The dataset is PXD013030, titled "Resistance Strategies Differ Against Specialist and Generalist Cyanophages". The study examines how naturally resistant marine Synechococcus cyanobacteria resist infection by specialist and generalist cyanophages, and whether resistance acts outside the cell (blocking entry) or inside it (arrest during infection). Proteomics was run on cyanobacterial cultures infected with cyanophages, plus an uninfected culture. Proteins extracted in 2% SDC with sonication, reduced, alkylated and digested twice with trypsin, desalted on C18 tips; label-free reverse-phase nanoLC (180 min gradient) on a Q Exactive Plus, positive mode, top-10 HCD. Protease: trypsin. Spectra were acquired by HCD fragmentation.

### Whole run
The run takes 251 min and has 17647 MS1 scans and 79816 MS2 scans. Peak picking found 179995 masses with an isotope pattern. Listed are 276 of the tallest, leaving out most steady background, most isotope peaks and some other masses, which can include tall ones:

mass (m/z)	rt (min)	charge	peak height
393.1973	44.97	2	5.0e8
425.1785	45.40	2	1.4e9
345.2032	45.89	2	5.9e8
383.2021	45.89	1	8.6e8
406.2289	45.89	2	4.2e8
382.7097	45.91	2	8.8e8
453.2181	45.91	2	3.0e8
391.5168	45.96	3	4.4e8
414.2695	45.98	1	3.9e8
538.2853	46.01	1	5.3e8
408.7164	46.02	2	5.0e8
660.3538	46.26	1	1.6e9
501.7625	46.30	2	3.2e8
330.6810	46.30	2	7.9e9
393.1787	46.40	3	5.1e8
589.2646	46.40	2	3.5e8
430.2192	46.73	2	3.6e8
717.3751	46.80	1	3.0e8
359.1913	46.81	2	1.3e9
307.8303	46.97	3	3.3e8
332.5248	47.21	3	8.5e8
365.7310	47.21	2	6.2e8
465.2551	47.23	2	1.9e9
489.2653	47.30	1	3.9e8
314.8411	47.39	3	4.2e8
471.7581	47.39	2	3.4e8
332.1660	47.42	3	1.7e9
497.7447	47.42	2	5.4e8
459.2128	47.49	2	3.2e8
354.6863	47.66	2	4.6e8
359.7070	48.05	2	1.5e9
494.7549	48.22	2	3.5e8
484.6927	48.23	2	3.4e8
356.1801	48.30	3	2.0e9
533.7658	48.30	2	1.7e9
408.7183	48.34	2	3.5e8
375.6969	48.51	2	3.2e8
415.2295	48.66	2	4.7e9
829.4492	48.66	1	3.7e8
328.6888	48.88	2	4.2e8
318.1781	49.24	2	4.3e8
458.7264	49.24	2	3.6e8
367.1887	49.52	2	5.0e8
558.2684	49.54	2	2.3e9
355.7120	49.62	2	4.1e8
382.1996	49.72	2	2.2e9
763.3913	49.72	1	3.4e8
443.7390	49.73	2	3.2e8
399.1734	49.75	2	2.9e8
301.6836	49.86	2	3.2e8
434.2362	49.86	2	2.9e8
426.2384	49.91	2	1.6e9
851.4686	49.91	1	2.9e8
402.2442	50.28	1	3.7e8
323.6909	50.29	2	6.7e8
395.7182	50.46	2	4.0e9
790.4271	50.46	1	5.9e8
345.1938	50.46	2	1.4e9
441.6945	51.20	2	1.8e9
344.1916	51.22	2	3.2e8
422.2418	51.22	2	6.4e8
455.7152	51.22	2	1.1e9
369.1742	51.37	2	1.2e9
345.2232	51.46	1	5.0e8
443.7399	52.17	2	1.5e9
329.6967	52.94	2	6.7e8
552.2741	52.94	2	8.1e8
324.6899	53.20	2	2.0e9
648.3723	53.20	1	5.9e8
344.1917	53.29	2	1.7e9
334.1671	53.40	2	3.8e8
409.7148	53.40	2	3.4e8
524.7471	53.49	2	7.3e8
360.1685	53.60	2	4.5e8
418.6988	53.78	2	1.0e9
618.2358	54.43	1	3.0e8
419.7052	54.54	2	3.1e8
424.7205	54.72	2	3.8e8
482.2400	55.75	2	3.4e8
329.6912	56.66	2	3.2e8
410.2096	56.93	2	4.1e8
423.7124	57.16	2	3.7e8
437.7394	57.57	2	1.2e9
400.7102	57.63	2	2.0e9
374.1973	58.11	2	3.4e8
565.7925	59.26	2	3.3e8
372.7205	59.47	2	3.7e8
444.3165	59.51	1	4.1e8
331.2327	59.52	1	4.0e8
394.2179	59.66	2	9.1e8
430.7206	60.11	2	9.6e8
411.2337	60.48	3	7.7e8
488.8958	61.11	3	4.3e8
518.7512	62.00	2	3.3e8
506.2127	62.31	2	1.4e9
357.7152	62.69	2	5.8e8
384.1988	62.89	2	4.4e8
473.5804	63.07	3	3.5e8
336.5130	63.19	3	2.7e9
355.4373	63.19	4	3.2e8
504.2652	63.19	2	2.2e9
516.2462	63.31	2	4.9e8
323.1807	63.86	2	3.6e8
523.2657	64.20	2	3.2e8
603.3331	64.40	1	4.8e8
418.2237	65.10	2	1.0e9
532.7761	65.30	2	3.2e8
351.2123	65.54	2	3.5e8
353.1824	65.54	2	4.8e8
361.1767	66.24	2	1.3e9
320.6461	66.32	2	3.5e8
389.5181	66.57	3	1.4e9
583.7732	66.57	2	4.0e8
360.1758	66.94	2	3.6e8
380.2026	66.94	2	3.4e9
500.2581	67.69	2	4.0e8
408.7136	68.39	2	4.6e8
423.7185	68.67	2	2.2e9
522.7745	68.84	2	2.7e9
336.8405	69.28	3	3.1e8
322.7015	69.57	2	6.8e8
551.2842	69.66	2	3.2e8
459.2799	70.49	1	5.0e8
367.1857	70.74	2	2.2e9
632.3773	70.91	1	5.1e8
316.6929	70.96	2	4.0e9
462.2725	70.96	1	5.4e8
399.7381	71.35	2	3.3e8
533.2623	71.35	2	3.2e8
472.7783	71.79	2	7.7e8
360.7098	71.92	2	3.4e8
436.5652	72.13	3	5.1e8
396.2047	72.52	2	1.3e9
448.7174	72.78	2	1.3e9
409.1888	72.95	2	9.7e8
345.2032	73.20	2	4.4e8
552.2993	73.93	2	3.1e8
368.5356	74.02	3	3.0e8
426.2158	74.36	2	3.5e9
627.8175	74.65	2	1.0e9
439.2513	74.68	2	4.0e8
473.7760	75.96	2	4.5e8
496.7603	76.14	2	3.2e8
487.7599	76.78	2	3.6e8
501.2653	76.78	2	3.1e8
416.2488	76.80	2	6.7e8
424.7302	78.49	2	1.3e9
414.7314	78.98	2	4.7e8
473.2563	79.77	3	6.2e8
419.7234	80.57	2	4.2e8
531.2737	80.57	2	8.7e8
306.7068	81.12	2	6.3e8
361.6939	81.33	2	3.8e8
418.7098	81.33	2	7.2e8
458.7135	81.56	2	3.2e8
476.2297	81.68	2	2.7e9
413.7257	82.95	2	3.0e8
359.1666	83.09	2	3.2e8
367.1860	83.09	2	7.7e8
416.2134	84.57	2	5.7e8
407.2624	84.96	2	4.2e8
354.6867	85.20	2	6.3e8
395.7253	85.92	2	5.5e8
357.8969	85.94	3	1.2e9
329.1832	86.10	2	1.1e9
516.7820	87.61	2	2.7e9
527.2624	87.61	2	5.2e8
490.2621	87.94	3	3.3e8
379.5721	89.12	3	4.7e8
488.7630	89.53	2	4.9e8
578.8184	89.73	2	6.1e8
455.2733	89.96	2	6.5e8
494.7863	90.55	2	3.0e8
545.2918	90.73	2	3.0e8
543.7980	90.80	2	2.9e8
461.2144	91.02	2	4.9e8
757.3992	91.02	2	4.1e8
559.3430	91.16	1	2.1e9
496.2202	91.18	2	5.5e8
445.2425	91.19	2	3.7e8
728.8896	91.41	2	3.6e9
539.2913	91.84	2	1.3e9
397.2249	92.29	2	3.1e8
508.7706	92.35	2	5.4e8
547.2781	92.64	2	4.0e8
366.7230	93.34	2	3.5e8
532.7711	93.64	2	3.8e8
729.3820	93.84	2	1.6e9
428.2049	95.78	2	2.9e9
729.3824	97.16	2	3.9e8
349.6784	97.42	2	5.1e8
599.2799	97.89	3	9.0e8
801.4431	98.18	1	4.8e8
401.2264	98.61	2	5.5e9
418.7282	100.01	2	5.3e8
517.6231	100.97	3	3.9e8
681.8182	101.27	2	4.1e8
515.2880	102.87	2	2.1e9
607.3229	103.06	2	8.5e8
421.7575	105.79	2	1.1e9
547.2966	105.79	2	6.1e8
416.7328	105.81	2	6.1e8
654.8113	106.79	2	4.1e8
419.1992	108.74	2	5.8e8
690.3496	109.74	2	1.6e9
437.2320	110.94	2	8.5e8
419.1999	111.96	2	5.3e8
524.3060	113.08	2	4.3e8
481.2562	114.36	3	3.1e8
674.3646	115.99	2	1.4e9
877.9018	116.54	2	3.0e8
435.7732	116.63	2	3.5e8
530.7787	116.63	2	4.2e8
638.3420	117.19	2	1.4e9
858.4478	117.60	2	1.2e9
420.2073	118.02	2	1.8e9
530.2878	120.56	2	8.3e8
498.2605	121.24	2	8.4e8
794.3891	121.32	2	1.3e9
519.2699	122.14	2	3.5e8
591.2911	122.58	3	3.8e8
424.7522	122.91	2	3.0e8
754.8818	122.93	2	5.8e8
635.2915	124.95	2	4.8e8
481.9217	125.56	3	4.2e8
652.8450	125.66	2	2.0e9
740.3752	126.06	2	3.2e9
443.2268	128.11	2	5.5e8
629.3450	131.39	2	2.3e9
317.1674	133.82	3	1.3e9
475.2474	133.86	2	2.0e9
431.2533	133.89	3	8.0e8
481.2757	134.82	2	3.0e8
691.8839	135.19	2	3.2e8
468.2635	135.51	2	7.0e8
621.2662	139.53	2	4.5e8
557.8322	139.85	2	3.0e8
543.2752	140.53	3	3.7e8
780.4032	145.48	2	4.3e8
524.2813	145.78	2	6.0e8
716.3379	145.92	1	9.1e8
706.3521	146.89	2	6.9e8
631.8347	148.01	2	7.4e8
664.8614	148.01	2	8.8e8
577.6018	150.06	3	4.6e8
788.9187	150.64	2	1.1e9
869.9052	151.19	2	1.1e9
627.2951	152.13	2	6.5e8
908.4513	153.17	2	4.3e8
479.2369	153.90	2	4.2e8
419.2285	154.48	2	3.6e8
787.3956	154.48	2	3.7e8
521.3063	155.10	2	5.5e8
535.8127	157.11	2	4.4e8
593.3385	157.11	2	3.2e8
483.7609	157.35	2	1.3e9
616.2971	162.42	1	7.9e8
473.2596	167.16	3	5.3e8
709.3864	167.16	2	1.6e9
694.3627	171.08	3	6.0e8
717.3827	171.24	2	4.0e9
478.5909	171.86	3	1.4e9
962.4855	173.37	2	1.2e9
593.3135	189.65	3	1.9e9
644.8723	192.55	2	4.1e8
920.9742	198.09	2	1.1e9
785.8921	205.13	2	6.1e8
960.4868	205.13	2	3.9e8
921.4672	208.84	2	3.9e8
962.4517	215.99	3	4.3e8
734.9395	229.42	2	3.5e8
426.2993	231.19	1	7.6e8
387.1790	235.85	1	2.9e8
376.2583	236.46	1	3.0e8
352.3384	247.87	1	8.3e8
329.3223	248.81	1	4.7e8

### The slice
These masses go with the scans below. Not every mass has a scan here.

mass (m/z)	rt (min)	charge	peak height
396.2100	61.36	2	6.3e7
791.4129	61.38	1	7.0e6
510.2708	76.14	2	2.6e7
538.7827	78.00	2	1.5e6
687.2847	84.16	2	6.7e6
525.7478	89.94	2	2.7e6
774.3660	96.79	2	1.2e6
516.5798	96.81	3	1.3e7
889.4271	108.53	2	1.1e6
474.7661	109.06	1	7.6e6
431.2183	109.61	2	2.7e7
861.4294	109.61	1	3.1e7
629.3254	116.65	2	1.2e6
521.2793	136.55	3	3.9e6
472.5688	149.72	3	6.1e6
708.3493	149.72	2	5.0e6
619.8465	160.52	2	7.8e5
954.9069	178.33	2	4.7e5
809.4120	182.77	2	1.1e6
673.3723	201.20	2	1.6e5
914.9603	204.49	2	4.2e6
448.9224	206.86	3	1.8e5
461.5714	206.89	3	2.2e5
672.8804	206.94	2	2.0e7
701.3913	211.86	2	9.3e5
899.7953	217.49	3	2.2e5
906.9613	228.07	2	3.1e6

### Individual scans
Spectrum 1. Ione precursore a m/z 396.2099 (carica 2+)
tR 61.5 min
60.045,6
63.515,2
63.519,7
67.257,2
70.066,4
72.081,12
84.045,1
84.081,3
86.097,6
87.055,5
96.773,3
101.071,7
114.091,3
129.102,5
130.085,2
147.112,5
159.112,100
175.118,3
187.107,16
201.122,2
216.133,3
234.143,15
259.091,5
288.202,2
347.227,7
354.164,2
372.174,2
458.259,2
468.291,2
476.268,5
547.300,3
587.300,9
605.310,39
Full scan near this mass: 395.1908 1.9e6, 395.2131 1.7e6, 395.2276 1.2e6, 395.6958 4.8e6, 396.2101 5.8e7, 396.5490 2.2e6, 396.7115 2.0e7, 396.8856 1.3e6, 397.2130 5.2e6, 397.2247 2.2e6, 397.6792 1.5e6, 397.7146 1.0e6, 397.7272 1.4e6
Peptide call: SVEELSK
Match confidence: 99%
Other contenders: none close
Ion assignments:
- 60.045: a1
- 72.081: Imm-V
- 84.045: Imm-E-H2O
- 84.081: Imm-K-NH3
- 86.097: Imm-L/I
- 129.102: y1-H2O
- 130.085: y1-NH3
- 147.112: y1
- 159.112: a2
- 187.107: b2
- 201.122: int. LS
- 216.133: y2-H2O
- 234.143: y2
- 259.091: int. EE
- 347.227: y3
- 354.164: int. EEL-H2O
- 372.174: int. EEL
- 458.259: y4-H2O
- 476.268: y4
- 587.300: y5-H2O
- 605.310: y5

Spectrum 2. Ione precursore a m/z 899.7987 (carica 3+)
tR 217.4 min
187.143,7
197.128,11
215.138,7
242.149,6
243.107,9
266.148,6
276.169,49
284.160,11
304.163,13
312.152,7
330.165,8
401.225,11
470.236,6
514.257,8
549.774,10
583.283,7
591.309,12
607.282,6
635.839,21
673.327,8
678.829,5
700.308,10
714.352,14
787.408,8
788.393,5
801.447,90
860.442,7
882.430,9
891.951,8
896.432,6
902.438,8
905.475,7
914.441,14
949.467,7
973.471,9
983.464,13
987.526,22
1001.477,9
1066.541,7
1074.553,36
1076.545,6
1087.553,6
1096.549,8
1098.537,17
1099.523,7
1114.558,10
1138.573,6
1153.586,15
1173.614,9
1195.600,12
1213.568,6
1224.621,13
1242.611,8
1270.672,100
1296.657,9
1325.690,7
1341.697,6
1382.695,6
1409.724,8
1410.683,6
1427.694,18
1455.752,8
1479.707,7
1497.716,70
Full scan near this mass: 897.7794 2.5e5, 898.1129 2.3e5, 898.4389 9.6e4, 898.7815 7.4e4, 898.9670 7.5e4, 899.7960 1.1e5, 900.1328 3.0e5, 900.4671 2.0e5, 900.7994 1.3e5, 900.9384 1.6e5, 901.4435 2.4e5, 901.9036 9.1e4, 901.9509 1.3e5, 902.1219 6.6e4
Peptide call: ITDPGSETLSIQNAPVSWPISSLER
Match confidence: 99%
Other contenders: none close
Ion assignments:
- 187.143: a2
- 197.128: b2-H2O
- 215.138: b2
- 242.149: int. IQ
- 243.107: int. QN
- 266.148: int. PVS-H2O
- 284.160: int. PVS
- 304.163: y2
- 312.152: b3-H2O
- 330.165: b3
- 401.225: y7²⁺
- 470.236: int. PVSW
- 591.309: y5
- 635.839: y11²⁺
- 700.308: b7
- 801.447: y7
- 896.432: b9-H2O
- 914.441: b9
- 983.464: b10-H2O
- 987.526: y8
- 1001.477: b10
- 1074.553: y9
- 1096.549: b11-H2O
- 1114.558: b11
- 1173.614: y10
- 1224.621: b12-H2O
- 1242.611: b12
- 1270.672: y11
- 1341.697: y12
- 1410.683: b14-NH3
- 1427.694: b14
- 1455.752: y13

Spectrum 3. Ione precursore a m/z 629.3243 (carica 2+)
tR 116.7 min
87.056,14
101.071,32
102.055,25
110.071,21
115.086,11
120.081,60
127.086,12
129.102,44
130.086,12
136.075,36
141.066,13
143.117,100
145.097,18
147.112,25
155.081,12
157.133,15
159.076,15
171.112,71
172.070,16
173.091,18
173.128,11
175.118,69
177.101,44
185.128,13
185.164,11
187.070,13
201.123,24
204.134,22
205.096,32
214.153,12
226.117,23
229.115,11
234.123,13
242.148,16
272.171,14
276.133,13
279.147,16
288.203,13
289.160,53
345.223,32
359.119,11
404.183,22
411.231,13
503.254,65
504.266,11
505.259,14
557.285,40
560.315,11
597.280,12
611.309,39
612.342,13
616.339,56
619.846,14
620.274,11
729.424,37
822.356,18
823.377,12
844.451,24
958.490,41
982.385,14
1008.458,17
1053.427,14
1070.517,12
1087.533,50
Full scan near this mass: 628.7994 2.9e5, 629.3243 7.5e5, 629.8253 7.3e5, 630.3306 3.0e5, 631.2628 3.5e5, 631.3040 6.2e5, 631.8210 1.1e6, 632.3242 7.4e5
Peptide call: AVENDLIVDNR
Match confidence: 99%
Other contenders: none close
Ion assignments:
- 87.056: Imm-N
- 102.055: Imm-E
- 143.117: a2
- 171.112: b2
- 175.118: y1
- 289.160: y2
- 359.119: int. END
- 404.183: y3
- 503.254: y4
- 616.339: y5
- 729.424: y6
- 844.451: y7
- 958.490: y8
- 1070.517: y9-NH3
- 1087.533: y9

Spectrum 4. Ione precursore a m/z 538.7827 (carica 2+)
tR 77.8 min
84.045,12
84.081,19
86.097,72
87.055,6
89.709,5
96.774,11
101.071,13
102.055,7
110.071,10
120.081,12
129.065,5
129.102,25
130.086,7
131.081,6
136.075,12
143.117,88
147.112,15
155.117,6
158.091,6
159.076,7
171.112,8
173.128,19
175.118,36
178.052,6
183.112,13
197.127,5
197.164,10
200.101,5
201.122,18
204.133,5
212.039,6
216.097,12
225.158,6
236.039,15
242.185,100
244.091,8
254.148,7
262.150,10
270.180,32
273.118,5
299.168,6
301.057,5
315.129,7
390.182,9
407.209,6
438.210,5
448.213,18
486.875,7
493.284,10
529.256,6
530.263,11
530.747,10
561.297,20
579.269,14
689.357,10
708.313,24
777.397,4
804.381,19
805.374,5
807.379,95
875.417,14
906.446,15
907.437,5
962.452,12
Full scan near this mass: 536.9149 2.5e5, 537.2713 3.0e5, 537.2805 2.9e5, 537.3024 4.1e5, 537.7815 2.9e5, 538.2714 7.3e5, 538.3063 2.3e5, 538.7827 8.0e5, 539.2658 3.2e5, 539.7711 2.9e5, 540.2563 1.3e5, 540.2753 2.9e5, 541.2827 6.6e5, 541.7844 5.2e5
Peptide call: [+57.0215]-LVVETSTDR
Match confidence: 85%
Other contenders: none close
Ion assignments:
- 84.045: Imm-E-H2O
- 86.097: Imm-L/I
- 102.055: Imm-E
- 143.117: a1
- 158.091: y1-NH3
- 171.112: b1
- 175.118: y1
- 242.185: a2
- 270.180: b2
- 273.118: y2-NH3
- 530.263: p-NH3²⁺
- 579.269: y5
- 708.313: y6
- 807.379: y7
- 906.446: y8

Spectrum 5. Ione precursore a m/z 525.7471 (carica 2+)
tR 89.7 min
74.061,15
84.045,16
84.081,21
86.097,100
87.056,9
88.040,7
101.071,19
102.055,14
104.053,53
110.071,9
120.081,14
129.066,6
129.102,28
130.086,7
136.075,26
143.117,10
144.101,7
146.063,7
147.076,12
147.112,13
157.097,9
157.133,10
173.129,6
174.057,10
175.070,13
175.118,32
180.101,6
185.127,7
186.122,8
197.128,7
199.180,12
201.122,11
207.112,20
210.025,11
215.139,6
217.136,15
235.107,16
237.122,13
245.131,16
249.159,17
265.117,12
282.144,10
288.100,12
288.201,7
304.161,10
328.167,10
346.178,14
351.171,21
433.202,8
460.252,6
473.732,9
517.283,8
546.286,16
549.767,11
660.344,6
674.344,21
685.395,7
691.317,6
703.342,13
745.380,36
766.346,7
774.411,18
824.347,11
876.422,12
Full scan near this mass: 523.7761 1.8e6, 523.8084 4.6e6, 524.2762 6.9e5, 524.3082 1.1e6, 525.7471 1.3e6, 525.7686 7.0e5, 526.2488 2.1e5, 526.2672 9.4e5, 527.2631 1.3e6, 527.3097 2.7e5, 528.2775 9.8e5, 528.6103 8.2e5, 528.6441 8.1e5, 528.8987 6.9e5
Peptide call: SSMAQLEER
Match confidence: 99%
Other contenders: none close
Ion assignments:
- 84.045: Imm-E-H2O
- 86.097: Imm-L/I
- 101.071: Imm-Q
- 102.055: Imm-E
- 104.053: Imm-M
- 147.076: a2
- 175.070: b2
- 175.118: y1
- 288.100: b3-H2O
- 304.161: y2
- 433.202: y3
- 546.286: y4
- 674.344: y5
- 745.380: y6
- 876.422: y7

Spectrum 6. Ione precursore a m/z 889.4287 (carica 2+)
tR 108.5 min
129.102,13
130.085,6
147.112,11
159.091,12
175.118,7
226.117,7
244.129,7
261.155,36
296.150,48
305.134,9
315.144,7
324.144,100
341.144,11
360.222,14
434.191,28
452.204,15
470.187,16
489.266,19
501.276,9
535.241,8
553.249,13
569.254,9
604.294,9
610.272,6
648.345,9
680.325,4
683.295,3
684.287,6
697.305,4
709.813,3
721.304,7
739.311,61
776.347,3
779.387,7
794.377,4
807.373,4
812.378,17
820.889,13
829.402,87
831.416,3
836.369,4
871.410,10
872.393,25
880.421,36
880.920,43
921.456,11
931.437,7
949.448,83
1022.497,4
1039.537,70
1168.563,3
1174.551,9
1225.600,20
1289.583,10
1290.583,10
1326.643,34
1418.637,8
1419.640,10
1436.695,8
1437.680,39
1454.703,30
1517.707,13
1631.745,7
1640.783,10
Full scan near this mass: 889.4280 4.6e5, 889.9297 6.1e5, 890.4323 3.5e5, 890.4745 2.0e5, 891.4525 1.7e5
Peptide call: HWQTGEPLPQDEVNK
Match confidence: 99%
Other contenders: none close
Ion assignments:
- 129.102: y1-H2O
- 130.085: y1-NH3
- 147.112: y1
- 159.091: Imm-W
- 226.117: int. PQ
- 244.129: y2-NH3
- 261.155: y2
- 296.150: a2
- 315.144: int. WQ
- 324.144: b2
- 341.144: int. PQD
- 360.222: y3
- 434.191: b3-H2O
- 452.204: b3
- 470.187: int. PQDE
- 489.266: y4
- 535.241: b4-H2O
- 553.249: b4
- 569.254: int. PQDEV
- 604.294: y5
- 610.272: b5
- 680.325: int. PLPQDE
- 683.295: int. PQDEVN
- 709.813: b12²⁺
- 721.304: b6-H2O
- 739.311: b6
- 807.373: b14-H2O²⁺
- 812.378: y7-NH3
- 820.889: y14²⁺
- 829.402: y7
- 836.369: b7
- 880.421: p-H2O²⁺
- 880.920: p-NH3²⁺
- 921.456: a8
- 931.437: b8-H2O
- 949.448: b8
- 1022.497: y9-NH3
- 1039.537: y9
- 1168.563: y10
- 1174.551: b10
- 1225.600: y11
- 1289.583: b11
- 1290.583: b11 M+1
- 1326.643: y12
- 1418.637: b12
- 1419.640: b12 M+1
- 1436.695: y13-H2O
- 1437.680: y13-NH3
- 1454.703: y13
- 1517.707: b13
- 1631.745: b14
- 1640.783: y14

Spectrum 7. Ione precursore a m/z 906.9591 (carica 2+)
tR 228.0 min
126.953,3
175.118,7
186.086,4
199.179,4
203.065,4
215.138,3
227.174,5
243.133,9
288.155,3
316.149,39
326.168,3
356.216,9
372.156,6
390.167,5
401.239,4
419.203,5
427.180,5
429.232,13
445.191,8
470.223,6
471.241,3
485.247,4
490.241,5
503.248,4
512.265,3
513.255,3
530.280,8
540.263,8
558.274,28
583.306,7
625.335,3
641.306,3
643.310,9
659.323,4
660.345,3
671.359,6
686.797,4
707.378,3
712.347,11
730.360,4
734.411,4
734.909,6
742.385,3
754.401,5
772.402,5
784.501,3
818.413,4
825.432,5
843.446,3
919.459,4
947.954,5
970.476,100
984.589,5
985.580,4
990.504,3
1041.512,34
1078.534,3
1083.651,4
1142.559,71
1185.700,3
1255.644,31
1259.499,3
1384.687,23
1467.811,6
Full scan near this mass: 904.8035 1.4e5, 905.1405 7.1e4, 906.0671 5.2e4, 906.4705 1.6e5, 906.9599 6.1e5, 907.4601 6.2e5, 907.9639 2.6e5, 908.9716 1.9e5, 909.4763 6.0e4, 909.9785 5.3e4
Peptide call: SDLLEITAPMVGTFYR
Match confidence: 99%
Other contenders: none close
Ion assignments:
- 175.118: y1
- 199.179: int. LL-CO
- 203.065: b2
- 215.138: int. IT
- 227.174: int. LL
- 243.133: int. LE
- 288.155: a3
- 316.149: b3
- 356.216: int. LLE
- 401.239: a4
- 429.232: b4
- 471.241: int. DLLE
- 485.247: y3
- 530.280: a5
- 540.263: b5-H2O
- 558.274: b5
- 643.310: y5
- 671.359: b6
- 742.385: y6
- 754.401: b7-H2O
- 772.402: b7
- 825.432: b8-H2O
- 843.446: b8
- 970.476: y8
- 1041.512: y9
- 1142.559: y10
- 1255.644: y11
- 1384.687: y12

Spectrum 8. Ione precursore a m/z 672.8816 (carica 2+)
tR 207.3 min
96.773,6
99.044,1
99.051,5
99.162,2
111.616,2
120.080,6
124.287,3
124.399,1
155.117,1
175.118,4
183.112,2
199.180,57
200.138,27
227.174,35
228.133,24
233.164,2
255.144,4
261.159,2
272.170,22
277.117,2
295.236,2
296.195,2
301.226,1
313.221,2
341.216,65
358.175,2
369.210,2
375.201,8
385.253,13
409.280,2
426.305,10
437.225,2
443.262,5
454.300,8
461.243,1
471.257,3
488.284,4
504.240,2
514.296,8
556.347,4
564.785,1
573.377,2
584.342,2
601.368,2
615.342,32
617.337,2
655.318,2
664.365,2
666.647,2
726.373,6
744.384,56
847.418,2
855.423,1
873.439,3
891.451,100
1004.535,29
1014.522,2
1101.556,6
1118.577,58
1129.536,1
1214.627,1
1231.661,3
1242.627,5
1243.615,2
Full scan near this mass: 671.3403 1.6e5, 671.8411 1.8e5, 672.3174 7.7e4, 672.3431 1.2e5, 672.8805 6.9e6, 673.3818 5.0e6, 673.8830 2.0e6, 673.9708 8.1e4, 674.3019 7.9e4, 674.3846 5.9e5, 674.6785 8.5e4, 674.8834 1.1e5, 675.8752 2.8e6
Peptide call: LLNLFETELPR
Match confidence: 99%
Other contenders: none close
Ion assignments:
- 120.080: Imm-F
- 175.118: y1
- 199.180: a2
- 200.138: int. LN-CO
- 227.174: b2
- 228.133: int. LN
- 233.164: int. LF-CO
- 255.144: y2-NH3
- 261.159: int. LF
- 272.170: y2
- 277.117: int. FE
- 313.221: a3
- 341.216: b3
- 375.201: int. NLF
- 385.253: y3
- 426.305: a4
- 437.225: y7-H2O²⁺
- 454.300: b4
- 488.284: int. LNLF
- 504.240: int. NLFE
- 514.296: y4
- 573.377: a5
- 584.342: b5-NH3
- 601.368: b5
- 615.342: y5
- 664.365: p-NH3²⁺
- 726.373: y6-H2O
- 744.384: y6
- 873.439: y7-H2O
- 891.451: y7
- 1004.535: y8
- 1101.556: y9-NH3
- 1118.577: y9
- 1214.627: y10-NH3
- 1231.661: y10

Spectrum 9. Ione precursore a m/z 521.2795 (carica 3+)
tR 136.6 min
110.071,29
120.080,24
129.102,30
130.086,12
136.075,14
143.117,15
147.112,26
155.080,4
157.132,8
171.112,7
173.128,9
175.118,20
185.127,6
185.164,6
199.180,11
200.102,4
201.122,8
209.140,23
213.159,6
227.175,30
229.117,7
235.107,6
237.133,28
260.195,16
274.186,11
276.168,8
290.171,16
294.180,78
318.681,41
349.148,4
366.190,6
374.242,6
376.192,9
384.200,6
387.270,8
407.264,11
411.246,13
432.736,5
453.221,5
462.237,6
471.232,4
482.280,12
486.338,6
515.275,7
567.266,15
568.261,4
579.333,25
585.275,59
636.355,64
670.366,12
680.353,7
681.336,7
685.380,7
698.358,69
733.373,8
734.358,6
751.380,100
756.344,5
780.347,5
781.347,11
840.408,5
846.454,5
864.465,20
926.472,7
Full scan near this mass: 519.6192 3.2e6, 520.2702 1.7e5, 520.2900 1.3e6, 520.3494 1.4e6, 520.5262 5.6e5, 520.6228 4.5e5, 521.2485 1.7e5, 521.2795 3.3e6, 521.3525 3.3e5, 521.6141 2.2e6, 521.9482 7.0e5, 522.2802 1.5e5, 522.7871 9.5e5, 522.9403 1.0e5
Peptide call: HVFSNLLDGPAHVR
Match confidence: 99%
Other contenders: none close
Ion assignments:
- 110.071: Imm-H
- 120.080: Imm-F
- 155.080: int. GP
- 175.118: y1
- 199.180: int. LL-CO
- 201.122: int. LD-CO
- 209.140: a2
- 227.175: int. LL
- 229.117: int. LD
- 235.107: int. FS
- 237.133: b2
- 274.186: y2
- 290.171: y5²⁺
- 318.681: y6²⁺
- 349.148: int. FSN
- 366.190: b3-H2O
- 376.192: y7²⁺
- 384.200: b3
- 411.246: y3
- 432.736: y8²⁺
- 453.221: b4-H2O
- 471.232: b4
- 482.280: y4
- 515.275: p-H2O³⁺
- 567.266: b5-H2O
- 579.333: y5
- 585.275: b5
- 636.355: y6
- 670.366: a6
- 680.353: b6-H2O
- 681.336: b6-NH3
- 698.358: b6
- 733.373: y7-H2O
- 734.358: y7-NH3
- 751.380: y7
- 846.454: y8-H2O
- 864.465: y8
- 926.472: b8

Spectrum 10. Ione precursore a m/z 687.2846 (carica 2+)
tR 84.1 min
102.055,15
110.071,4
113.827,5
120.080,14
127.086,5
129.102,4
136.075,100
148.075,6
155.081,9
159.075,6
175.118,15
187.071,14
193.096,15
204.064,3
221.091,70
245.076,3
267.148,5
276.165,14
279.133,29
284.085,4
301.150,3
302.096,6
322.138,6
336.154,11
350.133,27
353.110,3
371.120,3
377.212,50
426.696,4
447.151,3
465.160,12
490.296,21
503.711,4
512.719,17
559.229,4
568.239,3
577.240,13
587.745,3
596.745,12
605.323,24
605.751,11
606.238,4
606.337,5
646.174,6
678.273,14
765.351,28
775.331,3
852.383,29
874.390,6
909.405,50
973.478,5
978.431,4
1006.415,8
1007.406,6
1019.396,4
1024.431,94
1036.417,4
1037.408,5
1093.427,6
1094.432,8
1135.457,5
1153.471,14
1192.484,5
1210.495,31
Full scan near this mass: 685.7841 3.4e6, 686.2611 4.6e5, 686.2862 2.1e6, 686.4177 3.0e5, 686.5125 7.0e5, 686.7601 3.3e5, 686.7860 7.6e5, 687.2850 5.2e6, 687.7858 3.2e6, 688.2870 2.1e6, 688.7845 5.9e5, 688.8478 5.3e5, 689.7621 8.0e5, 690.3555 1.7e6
Peptide call: YGEN[+0.9840]GSC[+57.0215]DITTR
Match confidence: 99%
Other contenders: none close
Ion assignments:
- 102.055: Imm-E
- 136.075: Imm-Y
- 159.075: int. GE-CO
- 175.118: y1
- 187.071: int. GE
- 193.096: a2
- 221.091: b2
- 245.076: int. EN[+0.9840]
- 276.165: y2
- 284.085: int. GEN[+0.9840]-H2O
- 302.096: int. GEN[+0.9840]
- 322.138: a3
- 350.133: b3
- 377.212: y3
- 426.696: y7²⁺
- 447.151: b4-H2O
- 465.160: b4
- 490.296: y4
- 503.711: y9-H2O²⁺
- 512.719: y9²⁺
- 568.239: y10-H2O²⁺
- 577.240: y10²⁺
- 596.745: y11-H2O²⁺
- 605.323: y5
- 605.751: y11²⁺
- 678.273: p-H2O²⁺
- 765.351: y6
- 852.383: y7
- 909.405: y8
- 1006.415: y9-H2O
- 1007.406: y9-NH3
- 1024.431: y9
- 1135.457: y10-H2O
- 1153.471: y10
- 1192.484: y11-H2O
- 1210.495: y11

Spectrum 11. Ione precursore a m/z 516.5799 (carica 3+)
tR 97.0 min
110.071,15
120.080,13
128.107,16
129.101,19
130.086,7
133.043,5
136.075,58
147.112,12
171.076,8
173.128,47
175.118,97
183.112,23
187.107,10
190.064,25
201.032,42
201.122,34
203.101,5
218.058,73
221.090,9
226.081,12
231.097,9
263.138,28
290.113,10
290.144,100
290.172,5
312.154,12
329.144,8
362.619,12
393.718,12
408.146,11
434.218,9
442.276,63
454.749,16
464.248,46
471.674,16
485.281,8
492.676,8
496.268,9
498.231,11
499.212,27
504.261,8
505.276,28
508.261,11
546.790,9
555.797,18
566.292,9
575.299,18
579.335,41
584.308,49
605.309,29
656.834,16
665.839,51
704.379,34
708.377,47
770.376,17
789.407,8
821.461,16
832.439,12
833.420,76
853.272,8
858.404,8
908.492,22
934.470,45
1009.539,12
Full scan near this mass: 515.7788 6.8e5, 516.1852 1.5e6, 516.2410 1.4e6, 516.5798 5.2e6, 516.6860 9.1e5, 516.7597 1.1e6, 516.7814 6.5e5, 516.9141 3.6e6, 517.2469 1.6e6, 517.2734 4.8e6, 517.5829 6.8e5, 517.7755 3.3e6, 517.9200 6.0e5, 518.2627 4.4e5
Peptide call: GC[+57.0215]YGTTSIEHPAVR
Match confidence: 99%
Other contenders: none close
Ion assignments:
- 110.071: Imm-H
- 133.043: Imm-C(cam)
- 136.075: Imm-Y
- 173.128: int. SI-CO
- 175.118: y1
- 183.112: int. SI-H2O
- 190.064: a2
- 201.122: int. SI
- 203.101: int. TT
- 218.058: b2
- 221.090: int. YG
- 290.172: y5²⁺
- 442.276: y4
- 454.749: y8²⁺
- 496.268: y9-H2O²⁺
- 505.276: y9²⁺
- 546.790: y10-H2O²⁺
- 555.797: y10²⁺
- 575.299: y11-H2O²⁺
- 579.335: y5
- 584.308: y11²⁺
- 656.834: y12-H2O²⁺
- 665.839: y12²⁺
- 708.377: y6
- 821.461: y7
- 908.492: y8
- 1009.539: y9

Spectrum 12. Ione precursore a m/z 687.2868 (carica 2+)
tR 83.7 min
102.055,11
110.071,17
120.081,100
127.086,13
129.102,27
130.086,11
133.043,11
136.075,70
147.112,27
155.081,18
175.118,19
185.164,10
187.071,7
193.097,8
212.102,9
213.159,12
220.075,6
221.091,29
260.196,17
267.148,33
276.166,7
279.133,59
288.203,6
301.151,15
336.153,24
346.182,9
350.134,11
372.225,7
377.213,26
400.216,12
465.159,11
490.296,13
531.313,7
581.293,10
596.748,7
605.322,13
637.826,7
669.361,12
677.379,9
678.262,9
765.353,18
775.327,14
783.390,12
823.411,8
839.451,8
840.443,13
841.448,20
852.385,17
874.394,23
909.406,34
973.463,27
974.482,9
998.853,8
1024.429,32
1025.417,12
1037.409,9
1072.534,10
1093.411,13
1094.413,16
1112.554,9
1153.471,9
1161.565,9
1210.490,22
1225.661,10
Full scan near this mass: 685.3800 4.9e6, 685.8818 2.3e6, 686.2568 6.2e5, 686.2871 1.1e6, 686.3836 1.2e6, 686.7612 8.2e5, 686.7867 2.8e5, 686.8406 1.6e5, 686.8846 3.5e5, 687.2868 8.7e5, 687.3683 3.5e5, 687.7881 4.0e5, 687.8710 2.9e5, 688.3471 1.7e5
Same precursor as scan 10 and at about the same time. The peaks in common include that scan's y4, y5, y6, y7, y8, y9, y10 and y11.
Peptide call: YGEN[+0.9840]GSC[+57.0215]DITTR
Match confidence: 99%
Other contenders: none close
Ion assignments:
- 102.055: Imm-E
- 133.043: Imm-C(cam)
- 136.075: Imm-Y
- 175.118: y1
- 193.097: a2
- 221.091: b2
- 276.166: y2
- 350.134: b3
- 377.213: y3
- 465.159: b4
- 490.296: y4
- 596.748: y11-H2O²⁺
- 605.322: y5
- 765.353: y6
- 852.385: y7
- 909.406: y8
- 1024.429: y9
- 1153.471: y10
- 1210.490: y11

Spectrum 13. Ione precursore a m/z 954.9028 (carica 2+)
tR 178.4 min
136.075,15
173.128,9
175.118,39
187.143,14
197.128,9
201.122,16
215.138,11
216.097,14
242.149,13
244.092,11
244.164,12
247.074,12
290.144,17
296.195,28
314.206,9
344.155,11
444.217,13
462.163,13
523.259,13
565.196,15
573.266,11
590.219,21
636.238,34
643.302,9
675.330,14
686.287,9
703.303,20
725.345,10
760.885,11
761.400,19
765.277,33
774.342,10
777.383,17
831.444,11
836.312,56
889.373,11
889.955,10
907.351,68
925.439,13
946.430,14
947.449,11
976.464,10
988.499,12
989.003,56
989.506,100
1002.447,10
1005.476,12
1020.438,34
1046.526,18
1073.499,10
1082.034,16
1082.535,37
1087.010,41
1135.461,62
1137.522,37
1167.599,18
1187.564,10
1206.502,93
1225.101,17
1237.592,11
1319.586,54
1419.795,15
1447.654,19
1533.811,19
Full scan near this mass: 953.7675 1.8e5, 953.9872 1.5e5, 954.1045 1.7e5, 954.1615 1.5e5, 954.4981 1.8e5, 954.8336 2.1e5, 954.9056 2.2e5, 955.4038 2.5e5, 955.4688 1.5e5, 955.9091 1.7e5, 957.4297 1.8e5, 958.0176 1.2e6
Peptide call: MDSQQLADLAAEAC[+57.0215]DDR
Match confidence: 99%
Other contenders: none close
Ion assignments:
- 175.118: y1
- 216.097: int. SQ
- 242.149: int. QL
- 247.074: b2
- 290.144: y2
- 344.155: int. SQQ
- 462.163: b4
- 565.196: y4
- 590.219: b5
- 636.238: y5
- 686.287: b6-NH3
- 703.303: b6
- 765.277: y6
- 774.342: b7
- 836.312: y7
- 889.373: b8
- 907.351: y8
- 1002.447: b9
- 1020.438: y9
- 1073.499: b10
- 1135.461: y10
- 1206.502: y11
- 1319.586: y12
- 1447.654: y13

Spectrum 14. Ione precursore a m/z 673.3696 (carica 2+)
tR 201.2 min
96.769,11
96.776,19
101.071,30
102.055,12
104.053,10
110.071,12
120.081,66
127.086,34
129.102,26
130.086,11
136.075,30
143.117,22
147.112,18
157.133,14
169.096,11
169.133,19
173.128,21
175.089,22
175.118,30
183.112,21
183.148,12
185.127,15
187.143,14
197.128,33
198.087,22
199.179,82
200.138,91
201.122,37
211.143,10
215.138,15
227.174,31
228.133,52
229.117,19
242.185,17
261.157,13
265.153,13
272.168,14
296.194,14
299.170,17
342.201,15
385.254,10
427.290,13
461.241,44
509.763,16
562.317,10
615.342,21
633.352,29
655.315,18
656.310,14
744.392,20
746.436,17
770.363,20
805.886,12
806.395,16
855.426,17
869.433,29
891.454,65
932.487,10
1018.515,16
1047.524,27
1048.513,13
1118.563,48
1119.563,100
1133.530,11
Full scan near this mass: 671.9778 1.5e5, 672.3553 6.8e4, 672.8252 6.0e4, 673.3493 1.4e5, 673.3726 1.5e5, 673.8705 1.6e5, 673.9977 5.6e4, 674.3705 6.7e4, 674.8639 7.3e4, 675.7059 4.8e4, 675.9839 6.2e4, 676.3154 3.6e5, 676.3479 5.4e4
Relative to scan 8, this peptide measures about 0.98 Da heavier. Shared peaks include that scan's b2, y1, y2, y3, y5, y6 and y7. Shifted by that mass: that scan's b3 to 342.201, y9 to 1119.563.
Peptide call: LLN[+0.9840]LFETELPR
Match confidence: 99%
Other contenders: none close
Ion assignments:
- 102.055: Imm-E
- 120.081: Imm-F
- 175.118: y1
- 199.179: a2
- 227.174: b2
- 272.168: y2
- 299.170: y5-H2O²⁺
- 342.201: b3
- 385.254: y3
- 615.342: y5
- 744.392: y6
- 891.454: y7
- 1119.563: y9

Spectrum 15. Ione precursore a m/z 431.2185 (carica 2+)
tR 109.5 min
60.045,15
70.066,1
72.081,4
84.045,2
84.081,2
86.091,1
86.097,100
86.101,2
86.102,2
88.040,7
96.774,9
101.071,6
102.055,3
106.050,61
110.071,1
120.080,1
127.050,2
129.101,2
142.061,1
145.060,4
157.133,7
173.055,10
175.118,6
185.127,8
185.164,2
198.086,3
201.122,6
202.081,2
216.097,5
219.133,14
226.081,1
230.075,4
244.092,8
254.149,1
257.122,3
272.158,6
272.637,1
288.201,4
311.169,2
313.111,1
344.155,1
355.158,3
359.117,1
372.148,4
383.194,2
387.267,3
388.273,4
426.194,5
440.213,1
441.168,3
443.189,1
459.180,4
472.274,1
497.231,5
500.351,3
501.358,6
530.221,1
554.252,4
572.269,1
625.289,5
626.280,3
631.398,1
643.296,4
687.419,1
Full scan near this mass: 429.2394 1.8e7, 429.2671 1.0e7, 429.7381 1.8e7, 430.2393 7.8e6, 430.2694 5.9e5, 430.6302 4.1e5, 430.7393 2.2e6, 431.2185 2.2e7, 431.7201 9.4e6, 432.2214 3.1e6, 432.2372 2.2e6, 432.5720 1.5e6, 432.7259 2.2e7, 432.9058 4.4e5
Peptide call: DGAQSIALS
Match confidence: 99%
Other contenders: none close
Ion assignments:
- 60.045: Imm-S
- 84.045: Imm-Q-NH3
- 86.097: Imm-L/I
- 88.040: a1
- 101.071: Imm-Q
- 106.050: y1
- 145.060: a2
- 157.133: int. IA-CO
- 173.055: b2
- 185.127: int. IA
- 201.122: y2-H2O
- 216.097: a3
- 219.133: y2
- 226.081: b3-H2O
- 244.092: b3
- 257.122: int. GAQ
- 272.158: y3-H2O
- 344.155: a4
- 372.148: b4
- 441.168: b5-H2O
- 459.180: b5
- 472.274: y5-H2O
- 554.252: b6-H2O
- 572.269: b6
- 625.289: b7-H2O
- 626.280: b7-NH3
- 643.296: b7

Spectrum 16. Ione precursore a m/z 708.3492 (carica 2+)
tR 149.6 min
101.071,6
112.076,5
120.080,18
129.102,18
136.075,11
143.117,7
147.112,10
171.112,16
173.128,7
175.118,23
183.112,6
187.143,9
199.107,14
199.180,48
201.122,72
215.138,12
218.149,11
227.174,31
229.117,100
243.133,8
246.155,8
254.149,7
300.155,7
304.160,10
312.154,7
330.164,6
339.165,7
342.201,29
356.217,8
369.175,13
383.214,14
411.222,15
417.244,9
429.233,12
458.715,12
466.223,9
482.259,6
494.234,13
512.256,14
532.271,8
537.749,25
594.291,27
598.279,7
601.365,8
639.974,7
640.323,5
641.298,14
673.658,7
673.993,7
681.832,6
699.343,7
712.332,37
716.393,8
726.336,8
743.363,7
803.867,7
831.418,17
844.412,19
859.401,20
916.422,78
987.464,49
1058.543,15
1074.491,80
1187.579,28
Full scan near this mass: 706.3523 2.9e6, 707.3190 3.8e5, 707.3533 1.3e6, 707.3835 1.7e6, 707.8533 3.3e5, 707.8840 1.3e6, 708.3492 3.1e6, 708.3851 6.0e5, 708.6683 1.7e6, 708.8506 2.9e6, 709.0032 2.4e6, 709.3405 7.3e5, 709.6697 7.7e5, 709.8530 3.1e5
Peptide call: DLLSAGFAEEHAR
Match confidence: 99%
Other contenders: none close
Ion assignments:
- 120.080: Imm-F
- 175.118: y1
- 199.180: int. LL-CO
- 201.122: a2
- 227.174: int. LL
- 229.117: b2
- 246.155: y2
- 342.201: b3
- 383.214: y3
- 411.222: b4-H2O
- 429.233: b4
- 458.715: y8²⁺
- 482.259: b5-H2O
- 494.234: y9²⁺
- 512.256: y4
- 537.749: y10²⁺
- 594.291: y11²⁺
- 641.298: y5
- 699.343: p-H2O²⁺
- 712.332: y6
- 859.401: y7
- 916.422: y8
- 987.464: y9
- 1074.491: y10
- 1187.579: y11

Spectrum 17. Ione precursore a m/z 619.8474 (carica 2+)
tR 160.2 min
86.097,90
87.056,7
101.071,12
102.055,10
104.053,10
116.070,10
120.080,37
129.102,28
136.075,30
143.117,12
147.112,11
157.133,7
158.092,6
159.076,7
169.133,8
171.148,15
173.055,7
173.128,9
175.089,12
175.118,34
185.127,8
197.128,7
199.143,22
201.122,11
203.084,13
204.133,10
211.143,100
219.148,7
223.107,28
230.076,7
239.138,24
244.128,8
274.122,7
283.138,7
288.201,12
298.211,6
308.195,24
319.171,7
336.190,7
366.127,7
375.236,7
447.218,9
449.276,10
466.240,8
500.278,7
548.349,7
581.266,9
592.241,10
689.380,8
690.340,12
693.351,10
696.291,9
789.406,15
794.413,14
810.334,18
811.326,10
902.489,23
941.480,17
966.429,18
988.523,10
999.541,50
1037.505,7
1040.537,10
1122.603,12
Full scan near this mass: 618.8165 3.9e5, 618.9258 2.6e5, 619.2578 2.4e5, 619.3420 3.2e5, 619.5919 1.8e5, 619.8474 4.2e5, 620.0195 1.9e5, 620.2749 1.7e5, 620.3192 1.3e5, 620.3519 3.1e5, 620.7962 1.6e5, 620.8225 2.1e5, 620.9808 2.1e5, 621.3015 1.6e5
Peptide call: VVVFGATGYIGR
Match confidence: 90%
Other contenders: none close
Ion assignments:
- 86.097: Imm-L/I
- 120.080: Imm-F
- 136.075: Imm-Y
- 158.092: y1-NH3
- 171.148: a2
- 175.118: y1
- 199.143: b2
- 298.211: b3
- 794.413: y8
- 941.480: y9

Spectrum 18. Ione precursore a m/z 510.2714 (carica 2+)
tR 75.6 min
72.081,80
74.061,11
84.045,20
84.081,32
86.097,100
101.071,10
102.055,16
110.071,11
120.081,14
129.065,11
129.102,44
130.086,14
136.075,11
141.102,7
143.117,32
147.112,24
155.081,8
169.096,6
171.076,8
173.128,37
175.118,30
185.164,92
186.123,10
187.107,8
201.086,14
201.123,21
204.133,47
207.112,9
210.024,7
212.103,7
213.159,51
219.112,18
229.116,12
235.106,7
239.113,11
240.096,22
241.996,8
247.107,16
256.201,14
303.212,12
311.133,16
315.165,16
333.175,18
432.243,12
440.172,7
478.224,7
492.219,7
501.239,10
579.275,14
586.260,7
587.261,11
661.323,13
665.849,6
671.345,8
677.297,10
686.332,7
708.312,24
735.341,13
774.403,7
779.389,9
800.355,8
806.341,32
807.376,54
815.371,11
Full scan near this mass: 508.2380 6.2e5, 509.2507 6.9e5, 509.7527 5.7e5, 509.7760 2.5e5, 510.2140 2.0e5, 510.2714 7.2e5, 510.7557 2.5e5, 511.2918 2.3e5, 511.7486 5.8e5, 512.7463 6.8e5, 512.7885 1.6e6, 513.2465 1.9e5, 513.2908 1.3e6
Compared with scan 4, this peptide measures about 57.02 Da lighter. Recurring here: scan 4's y1, y5, y6 and y7. Shifted by that mass: that scan's b2 to 213.159.
Peptide call: LVVETSTDR
Match confidence: 99%
Other contenders: none close
Ion assignments:
- 72.081: Imm-V
- 74.061: Imm-T
- 84.045: Imm-E-H2O
- 86.097: Imm-L/I
- 102.055: Imm-E
- 175.118: y1
- 185.164: a2
- 213.159: b2
- 478.224: y4
- 579.275: y5
- 708.312: y6
- 807.376: y7

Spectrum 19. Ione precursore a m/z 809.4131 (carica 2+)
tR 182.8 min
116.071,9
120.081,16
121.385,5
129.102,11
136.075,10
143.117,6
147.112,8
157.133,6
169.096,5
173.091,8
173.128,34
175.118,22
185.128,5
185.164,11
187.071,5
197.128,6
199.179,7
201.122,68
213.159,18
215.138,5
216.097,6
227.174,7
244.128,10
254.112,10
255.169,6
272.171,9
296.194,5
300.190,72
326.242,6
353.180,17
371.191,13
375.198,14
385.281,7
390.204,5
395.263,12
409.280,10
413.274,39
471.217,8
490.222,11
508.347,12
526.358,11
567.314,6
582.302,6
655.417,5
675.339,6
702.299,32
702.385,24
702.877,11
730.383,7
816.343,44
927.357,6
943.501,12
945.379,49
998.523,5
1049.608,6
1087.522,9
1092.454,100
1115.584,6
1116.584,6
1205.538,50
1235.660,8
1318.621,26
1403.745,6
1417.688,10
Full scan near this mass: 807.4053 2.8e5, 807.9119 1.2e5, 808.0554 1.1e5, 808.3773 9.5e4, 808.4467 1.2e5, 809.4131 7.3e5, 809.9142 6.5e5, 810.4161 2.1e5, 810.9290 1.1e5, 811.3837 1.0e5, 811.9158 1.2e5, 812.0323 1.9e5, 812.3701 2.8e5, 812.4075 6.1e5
Peptide call: TVVLLFENPDDAER
Match confidence: 90%
Other contenders: none close
Ion assignments:
- 120.081: Imm-F
- 173.128: a2
- 175.118: y1
- 185.164: int. VL-CO
- 187.071: int. DA
- 199.179: int. LL-CO
- 201.122: b2
- 213.159: int. VL
- 227.174: int. LL
- 300.190: b3
- 326.242: int. VLL
- 375.198: y3
- 385.281: a4
- 390.204: int. LFE
- 395.263: b4-H2O
- 413.274: b4
- 490.222: y4
- 508.347: b5-H2O
- 526.358: b5
- 655.417: b6-H2O
- 702.299: y6
- 816.343: y7
- 945.379: y8
- 1092.454: y9
- 1205.538: y10
- 1318.621: y11
- 1417.688: y12

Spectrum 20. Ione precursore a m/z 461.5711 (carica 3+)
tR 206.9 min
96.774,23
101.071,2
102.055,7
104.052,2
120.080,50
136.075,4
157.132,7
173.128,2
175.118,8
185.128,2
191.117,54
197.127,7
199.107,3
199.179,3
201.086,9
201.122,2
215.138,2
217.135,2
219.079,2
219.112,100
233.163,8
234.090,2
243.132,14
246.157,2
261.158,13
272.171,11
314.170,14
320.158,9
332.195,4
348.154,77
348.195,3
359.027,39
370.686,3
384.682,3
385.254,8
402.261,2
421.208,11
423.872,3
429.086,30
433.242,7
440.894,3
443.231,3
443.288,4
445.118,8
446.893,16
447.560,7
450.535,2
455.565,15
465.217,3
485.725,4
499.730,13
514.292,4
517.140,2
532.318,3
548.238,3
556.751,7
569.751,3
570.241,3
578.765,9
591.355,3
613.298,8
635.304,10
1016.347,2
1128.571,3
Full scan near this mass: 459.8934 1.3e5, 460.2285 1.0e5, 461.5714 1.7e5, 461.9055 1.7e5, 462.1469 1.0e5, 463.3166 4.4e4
Peptide call: LLNLFETELPR with a potassium ion in place of a proton (+37.956 Da) (unlocalised)
Match confidence: 45%
Other contenders: none close
Ion assignments:
- 102.055: Imm-E
- 120.080: Imm-F
- 175.118: y1
- 199.179: a2
- 272.171: y2
- 385.254: y3
- 455.565: p-H2O³⁺
- 465.217: y7²⁺
- 514.292: y4
- 578.765: y9²⁺
- 635.304: y10²⁺

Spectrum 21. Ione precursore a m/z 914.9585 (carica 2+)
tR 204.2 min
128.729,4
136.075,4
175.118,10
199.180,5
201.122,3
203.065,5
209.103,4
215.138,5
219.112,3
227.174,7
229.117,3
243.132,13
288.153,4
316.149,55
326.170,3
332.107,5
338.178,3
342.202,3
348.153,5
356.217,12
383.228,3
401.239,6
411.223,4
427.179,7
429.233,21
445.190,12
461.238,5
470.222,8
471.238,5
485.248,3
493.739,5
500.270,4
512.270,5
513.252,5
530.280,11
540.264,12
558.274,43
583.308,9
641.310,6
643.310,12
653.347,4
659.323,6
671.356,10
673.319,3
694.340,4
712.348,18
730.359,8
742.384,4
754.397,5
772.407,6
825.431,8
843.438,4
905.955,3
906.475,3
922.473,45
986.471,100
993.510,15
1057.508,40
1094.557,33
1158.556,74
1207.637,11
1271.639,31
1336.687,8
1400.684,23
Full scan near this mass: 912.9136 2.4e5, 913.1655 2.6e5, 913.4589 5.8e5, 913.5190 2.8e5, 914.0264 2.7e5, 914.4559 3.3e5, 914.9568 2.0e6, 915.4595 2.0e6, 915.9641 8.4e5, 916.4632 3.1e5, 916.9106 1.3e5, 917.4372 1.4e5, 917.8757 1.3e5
Relative to scan 7, this peptide measures about 16.00 Da heavier. Recurring here: that scan's b4, b5, b6, b7, b8, y1, y3 and y6. Moved by the same mass: scan 7's y8 to 986.471, y9 to 1057.508, y10 to 1158.556, y11 to 1271.639, y12 to 1400.684.
Peptide call: SDLLEITAPM[+15.9949]VGTFYR
Match confidence: 99%
Other contenders: none close
Ion assignments:
- 136.075: Imm-Y
- 175.118: y1
- 199.180: int. LL-CO
- 201.122: int. DL-CO
- 203.065: b2
- 215.138: int. IT
- 227.174: int. LL
- 229.117: int. DL
- 243.132: int. LE
- 288.153: a3
- 316.149: b3
- 338.178: y2
- 342.202: int. DLL
- 356.217: int. LLE
- 383.228: int. ITAP
- 401.239: a4
- 411.223: b4-H2O
- 429.233: b4
- 485.248: y3
- 493.739: y8²⁺
- 530.280: a5
- 540.264: b5-H2O
- 558.274: b5
- 653.347: b6-H2O
- 671.356: b6
- 742.384: y6
- 754.397: b7-H2O
- 772.407: b7
- 825.431: b8-H2O
- 843.438: b8
- 905.955: p-H2O²⁺
- 922.473: y8-CH4SO
- 986.471: y8
- 993.510: y9-CH4SO
- 1057.508: y9
- 1094.557: y10-CH4SO
- 1158.556: y10
- 1207.637: y11-CH4SO
- 1271.639: y11
- 1336.687: y12-CH4SO
- 1400.684: y12

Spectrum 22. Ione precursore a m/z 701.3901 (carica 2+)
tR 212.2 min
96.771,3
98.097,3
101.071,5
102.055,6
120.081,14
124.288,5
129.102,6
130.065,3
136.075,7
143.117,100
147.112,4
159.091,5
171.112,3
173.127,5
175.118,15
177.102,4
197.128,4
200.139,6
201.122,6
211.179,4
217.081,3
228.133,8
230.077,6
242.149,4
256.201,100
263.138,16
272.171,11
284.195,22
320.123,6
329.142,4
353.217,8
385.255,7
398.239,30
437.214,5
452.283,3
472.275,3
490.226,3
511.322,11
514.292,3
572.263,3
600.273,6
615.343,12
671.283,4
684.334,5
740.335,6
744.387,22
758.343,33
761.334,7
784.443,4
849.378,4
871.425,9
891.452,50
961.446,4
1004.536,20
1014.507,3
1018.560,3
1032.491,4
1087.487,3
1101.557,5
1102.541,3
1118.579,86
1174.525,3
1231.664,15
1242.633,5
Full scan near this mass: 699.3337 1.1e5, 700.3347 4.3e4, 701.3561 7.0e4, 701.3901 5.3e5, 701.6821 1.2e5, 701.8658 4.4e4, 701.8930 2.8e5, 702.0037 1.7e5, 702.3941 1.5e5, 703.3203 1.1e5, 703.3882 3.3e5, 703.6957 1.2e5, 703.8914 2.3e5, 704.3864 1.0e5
Against scan 8, the neutral mass is about 57.02 Da heavier. Recurring here: that scan's y3, y4, y5, y6, y7, y8, y9 and y10. Moved by the same mass: that scan's b2 to 284.195, b3 to 398.239, b4 to 511.322.
Peptide call: [+57.0215]-LLNLFETELPR
Match confidence: 75%
Other contenders: none close
Ion assignments:
- 102.055: Imm-E
- 120.081: Imm-F
- 143.117: a1
- 171.112: b1
- 175.118: y1
- 200.139: int. LN-CO
- 228.133: int. LN
- 256.201: a2
- 272.171: y2
- 284.195: b2
- 385.255: y3
- 398.239: b3
- 511.322: b4
- 514.292: y4
- 615.343: y5
- 744.387: y6
- 891.452: y7
- 1004.536: y8
- 1101.557: y9-NH3
- 1118.579: y9
- 1231.664: y10

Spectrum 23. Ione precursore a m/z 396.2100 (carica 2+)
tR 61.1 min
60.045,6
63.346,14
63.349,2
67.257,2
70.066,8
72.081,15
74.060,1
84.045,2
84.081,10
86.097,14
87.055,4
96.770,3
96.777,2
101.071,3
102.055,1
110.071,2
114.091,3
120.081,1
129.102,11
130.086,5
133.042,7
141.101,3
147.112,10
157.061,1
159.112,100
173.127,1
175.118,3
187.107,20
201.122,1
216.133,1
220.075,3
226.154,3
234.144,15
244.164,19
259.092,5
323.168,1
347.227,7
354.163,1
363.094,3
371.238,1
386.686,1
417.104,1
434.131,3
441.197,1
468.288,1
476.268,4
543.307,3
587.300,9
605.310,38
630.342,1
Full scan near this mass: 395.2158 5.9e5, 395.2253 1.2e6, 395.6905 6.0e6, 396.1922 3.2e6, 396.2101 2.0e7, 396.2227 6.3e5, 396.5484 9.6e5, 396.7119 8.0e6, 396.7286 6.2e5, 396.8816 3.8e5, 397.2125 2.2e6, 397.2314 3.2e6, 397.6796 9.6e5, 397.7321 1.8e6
Same precursor as scan 1 and at about the same time. Recurring here: scan 1's b2, y1, y2, y3, y4 and y5.
Peptide call: SVEELSK
Match confidence: 99%
Other contenders: none close
Ion assignments:
- 60.045: a1
- 72.081: Imm-V
- 84.045: Imm-E-H2O
- 84.081: Imm-K-NH3
- 86.097: Imm-L/I
- 102.055: Imm-E
- 129.102: y1-H2O
- 130.086: y1-NH3
- 147.112: y1
- 159.112: a2
- 173.127: int. LS-CO
- 187.107: b2
- 201.122: int. LS
- 216.133: y2-H2O
- 234.144: y2
- 259.092: int. EE
- 347.227: y3
- 476.268: y4
- 587.300: y5-H2O
- 605.310: y5
Likely co-fragmented peptide: C[+57.0215]SDALPK (2+, m/z 395.69): y2 244.164, b3 363.094, b4 434.131, y5 543.307, y6 630.342

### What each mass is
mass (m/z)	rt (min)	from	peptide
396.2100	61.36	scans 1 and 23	SVEELSK
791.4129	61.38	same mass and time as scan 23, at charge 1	SVEELSK
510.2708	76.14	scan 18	LVVETSTDR
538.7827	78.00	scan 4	[+57.0215]-LVVETSTDR
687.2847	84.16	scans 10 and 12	YGEN[+0.9840]GSC[+57.0215]DITTR
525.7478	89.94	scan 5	SSMAQLEER
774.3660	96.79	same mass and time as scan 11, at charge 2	GC[+57.0215]YGTTSIEHPAVR
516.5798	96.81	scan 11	GC[+57.0215]YGTTSIEHPAVR
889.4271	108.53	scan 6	HWQTGEPLPQDEVNK
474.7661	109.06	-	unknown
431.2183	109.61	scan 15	DGAQSIALS
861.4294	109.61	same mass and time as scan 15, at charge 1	DGAQSIALS
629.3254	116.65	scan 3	AVENDLIVDNR
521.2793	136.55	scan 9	HVFSNLLDGPAHVR
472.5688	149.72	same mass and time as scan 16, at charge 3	DLLSAGFAEEHAR
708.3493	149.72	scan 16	DLLSAGFAEEHAR
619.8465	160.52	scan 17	VVVFGATGYIGR
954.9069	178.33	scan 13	MDSQQLADLAAEAC[+57.0215]DDR
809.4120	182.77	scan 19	TVVLLFENPDDAER
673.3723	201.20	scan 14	LLN[+0.9840]LFETELPR
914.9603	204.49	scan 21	SDLLEITAPM[+15.9949]VGTFYR
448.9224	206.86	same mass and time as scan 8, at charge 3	LLNLFETELPR
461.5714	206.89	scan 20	LLNLFETELPR with a potassium ion in place of a proton (+37.956 Da); the site is not settled (only a guess)
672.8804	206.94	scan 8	LLNLFETELPR
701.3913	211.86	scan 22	[+57.0215]-LLNLFETELPR (uncertain)
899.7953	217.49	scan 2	ITDPGSETLSIQNAPVSWPISSLER
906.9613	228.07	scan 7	SDLLEITAPMVGTFYR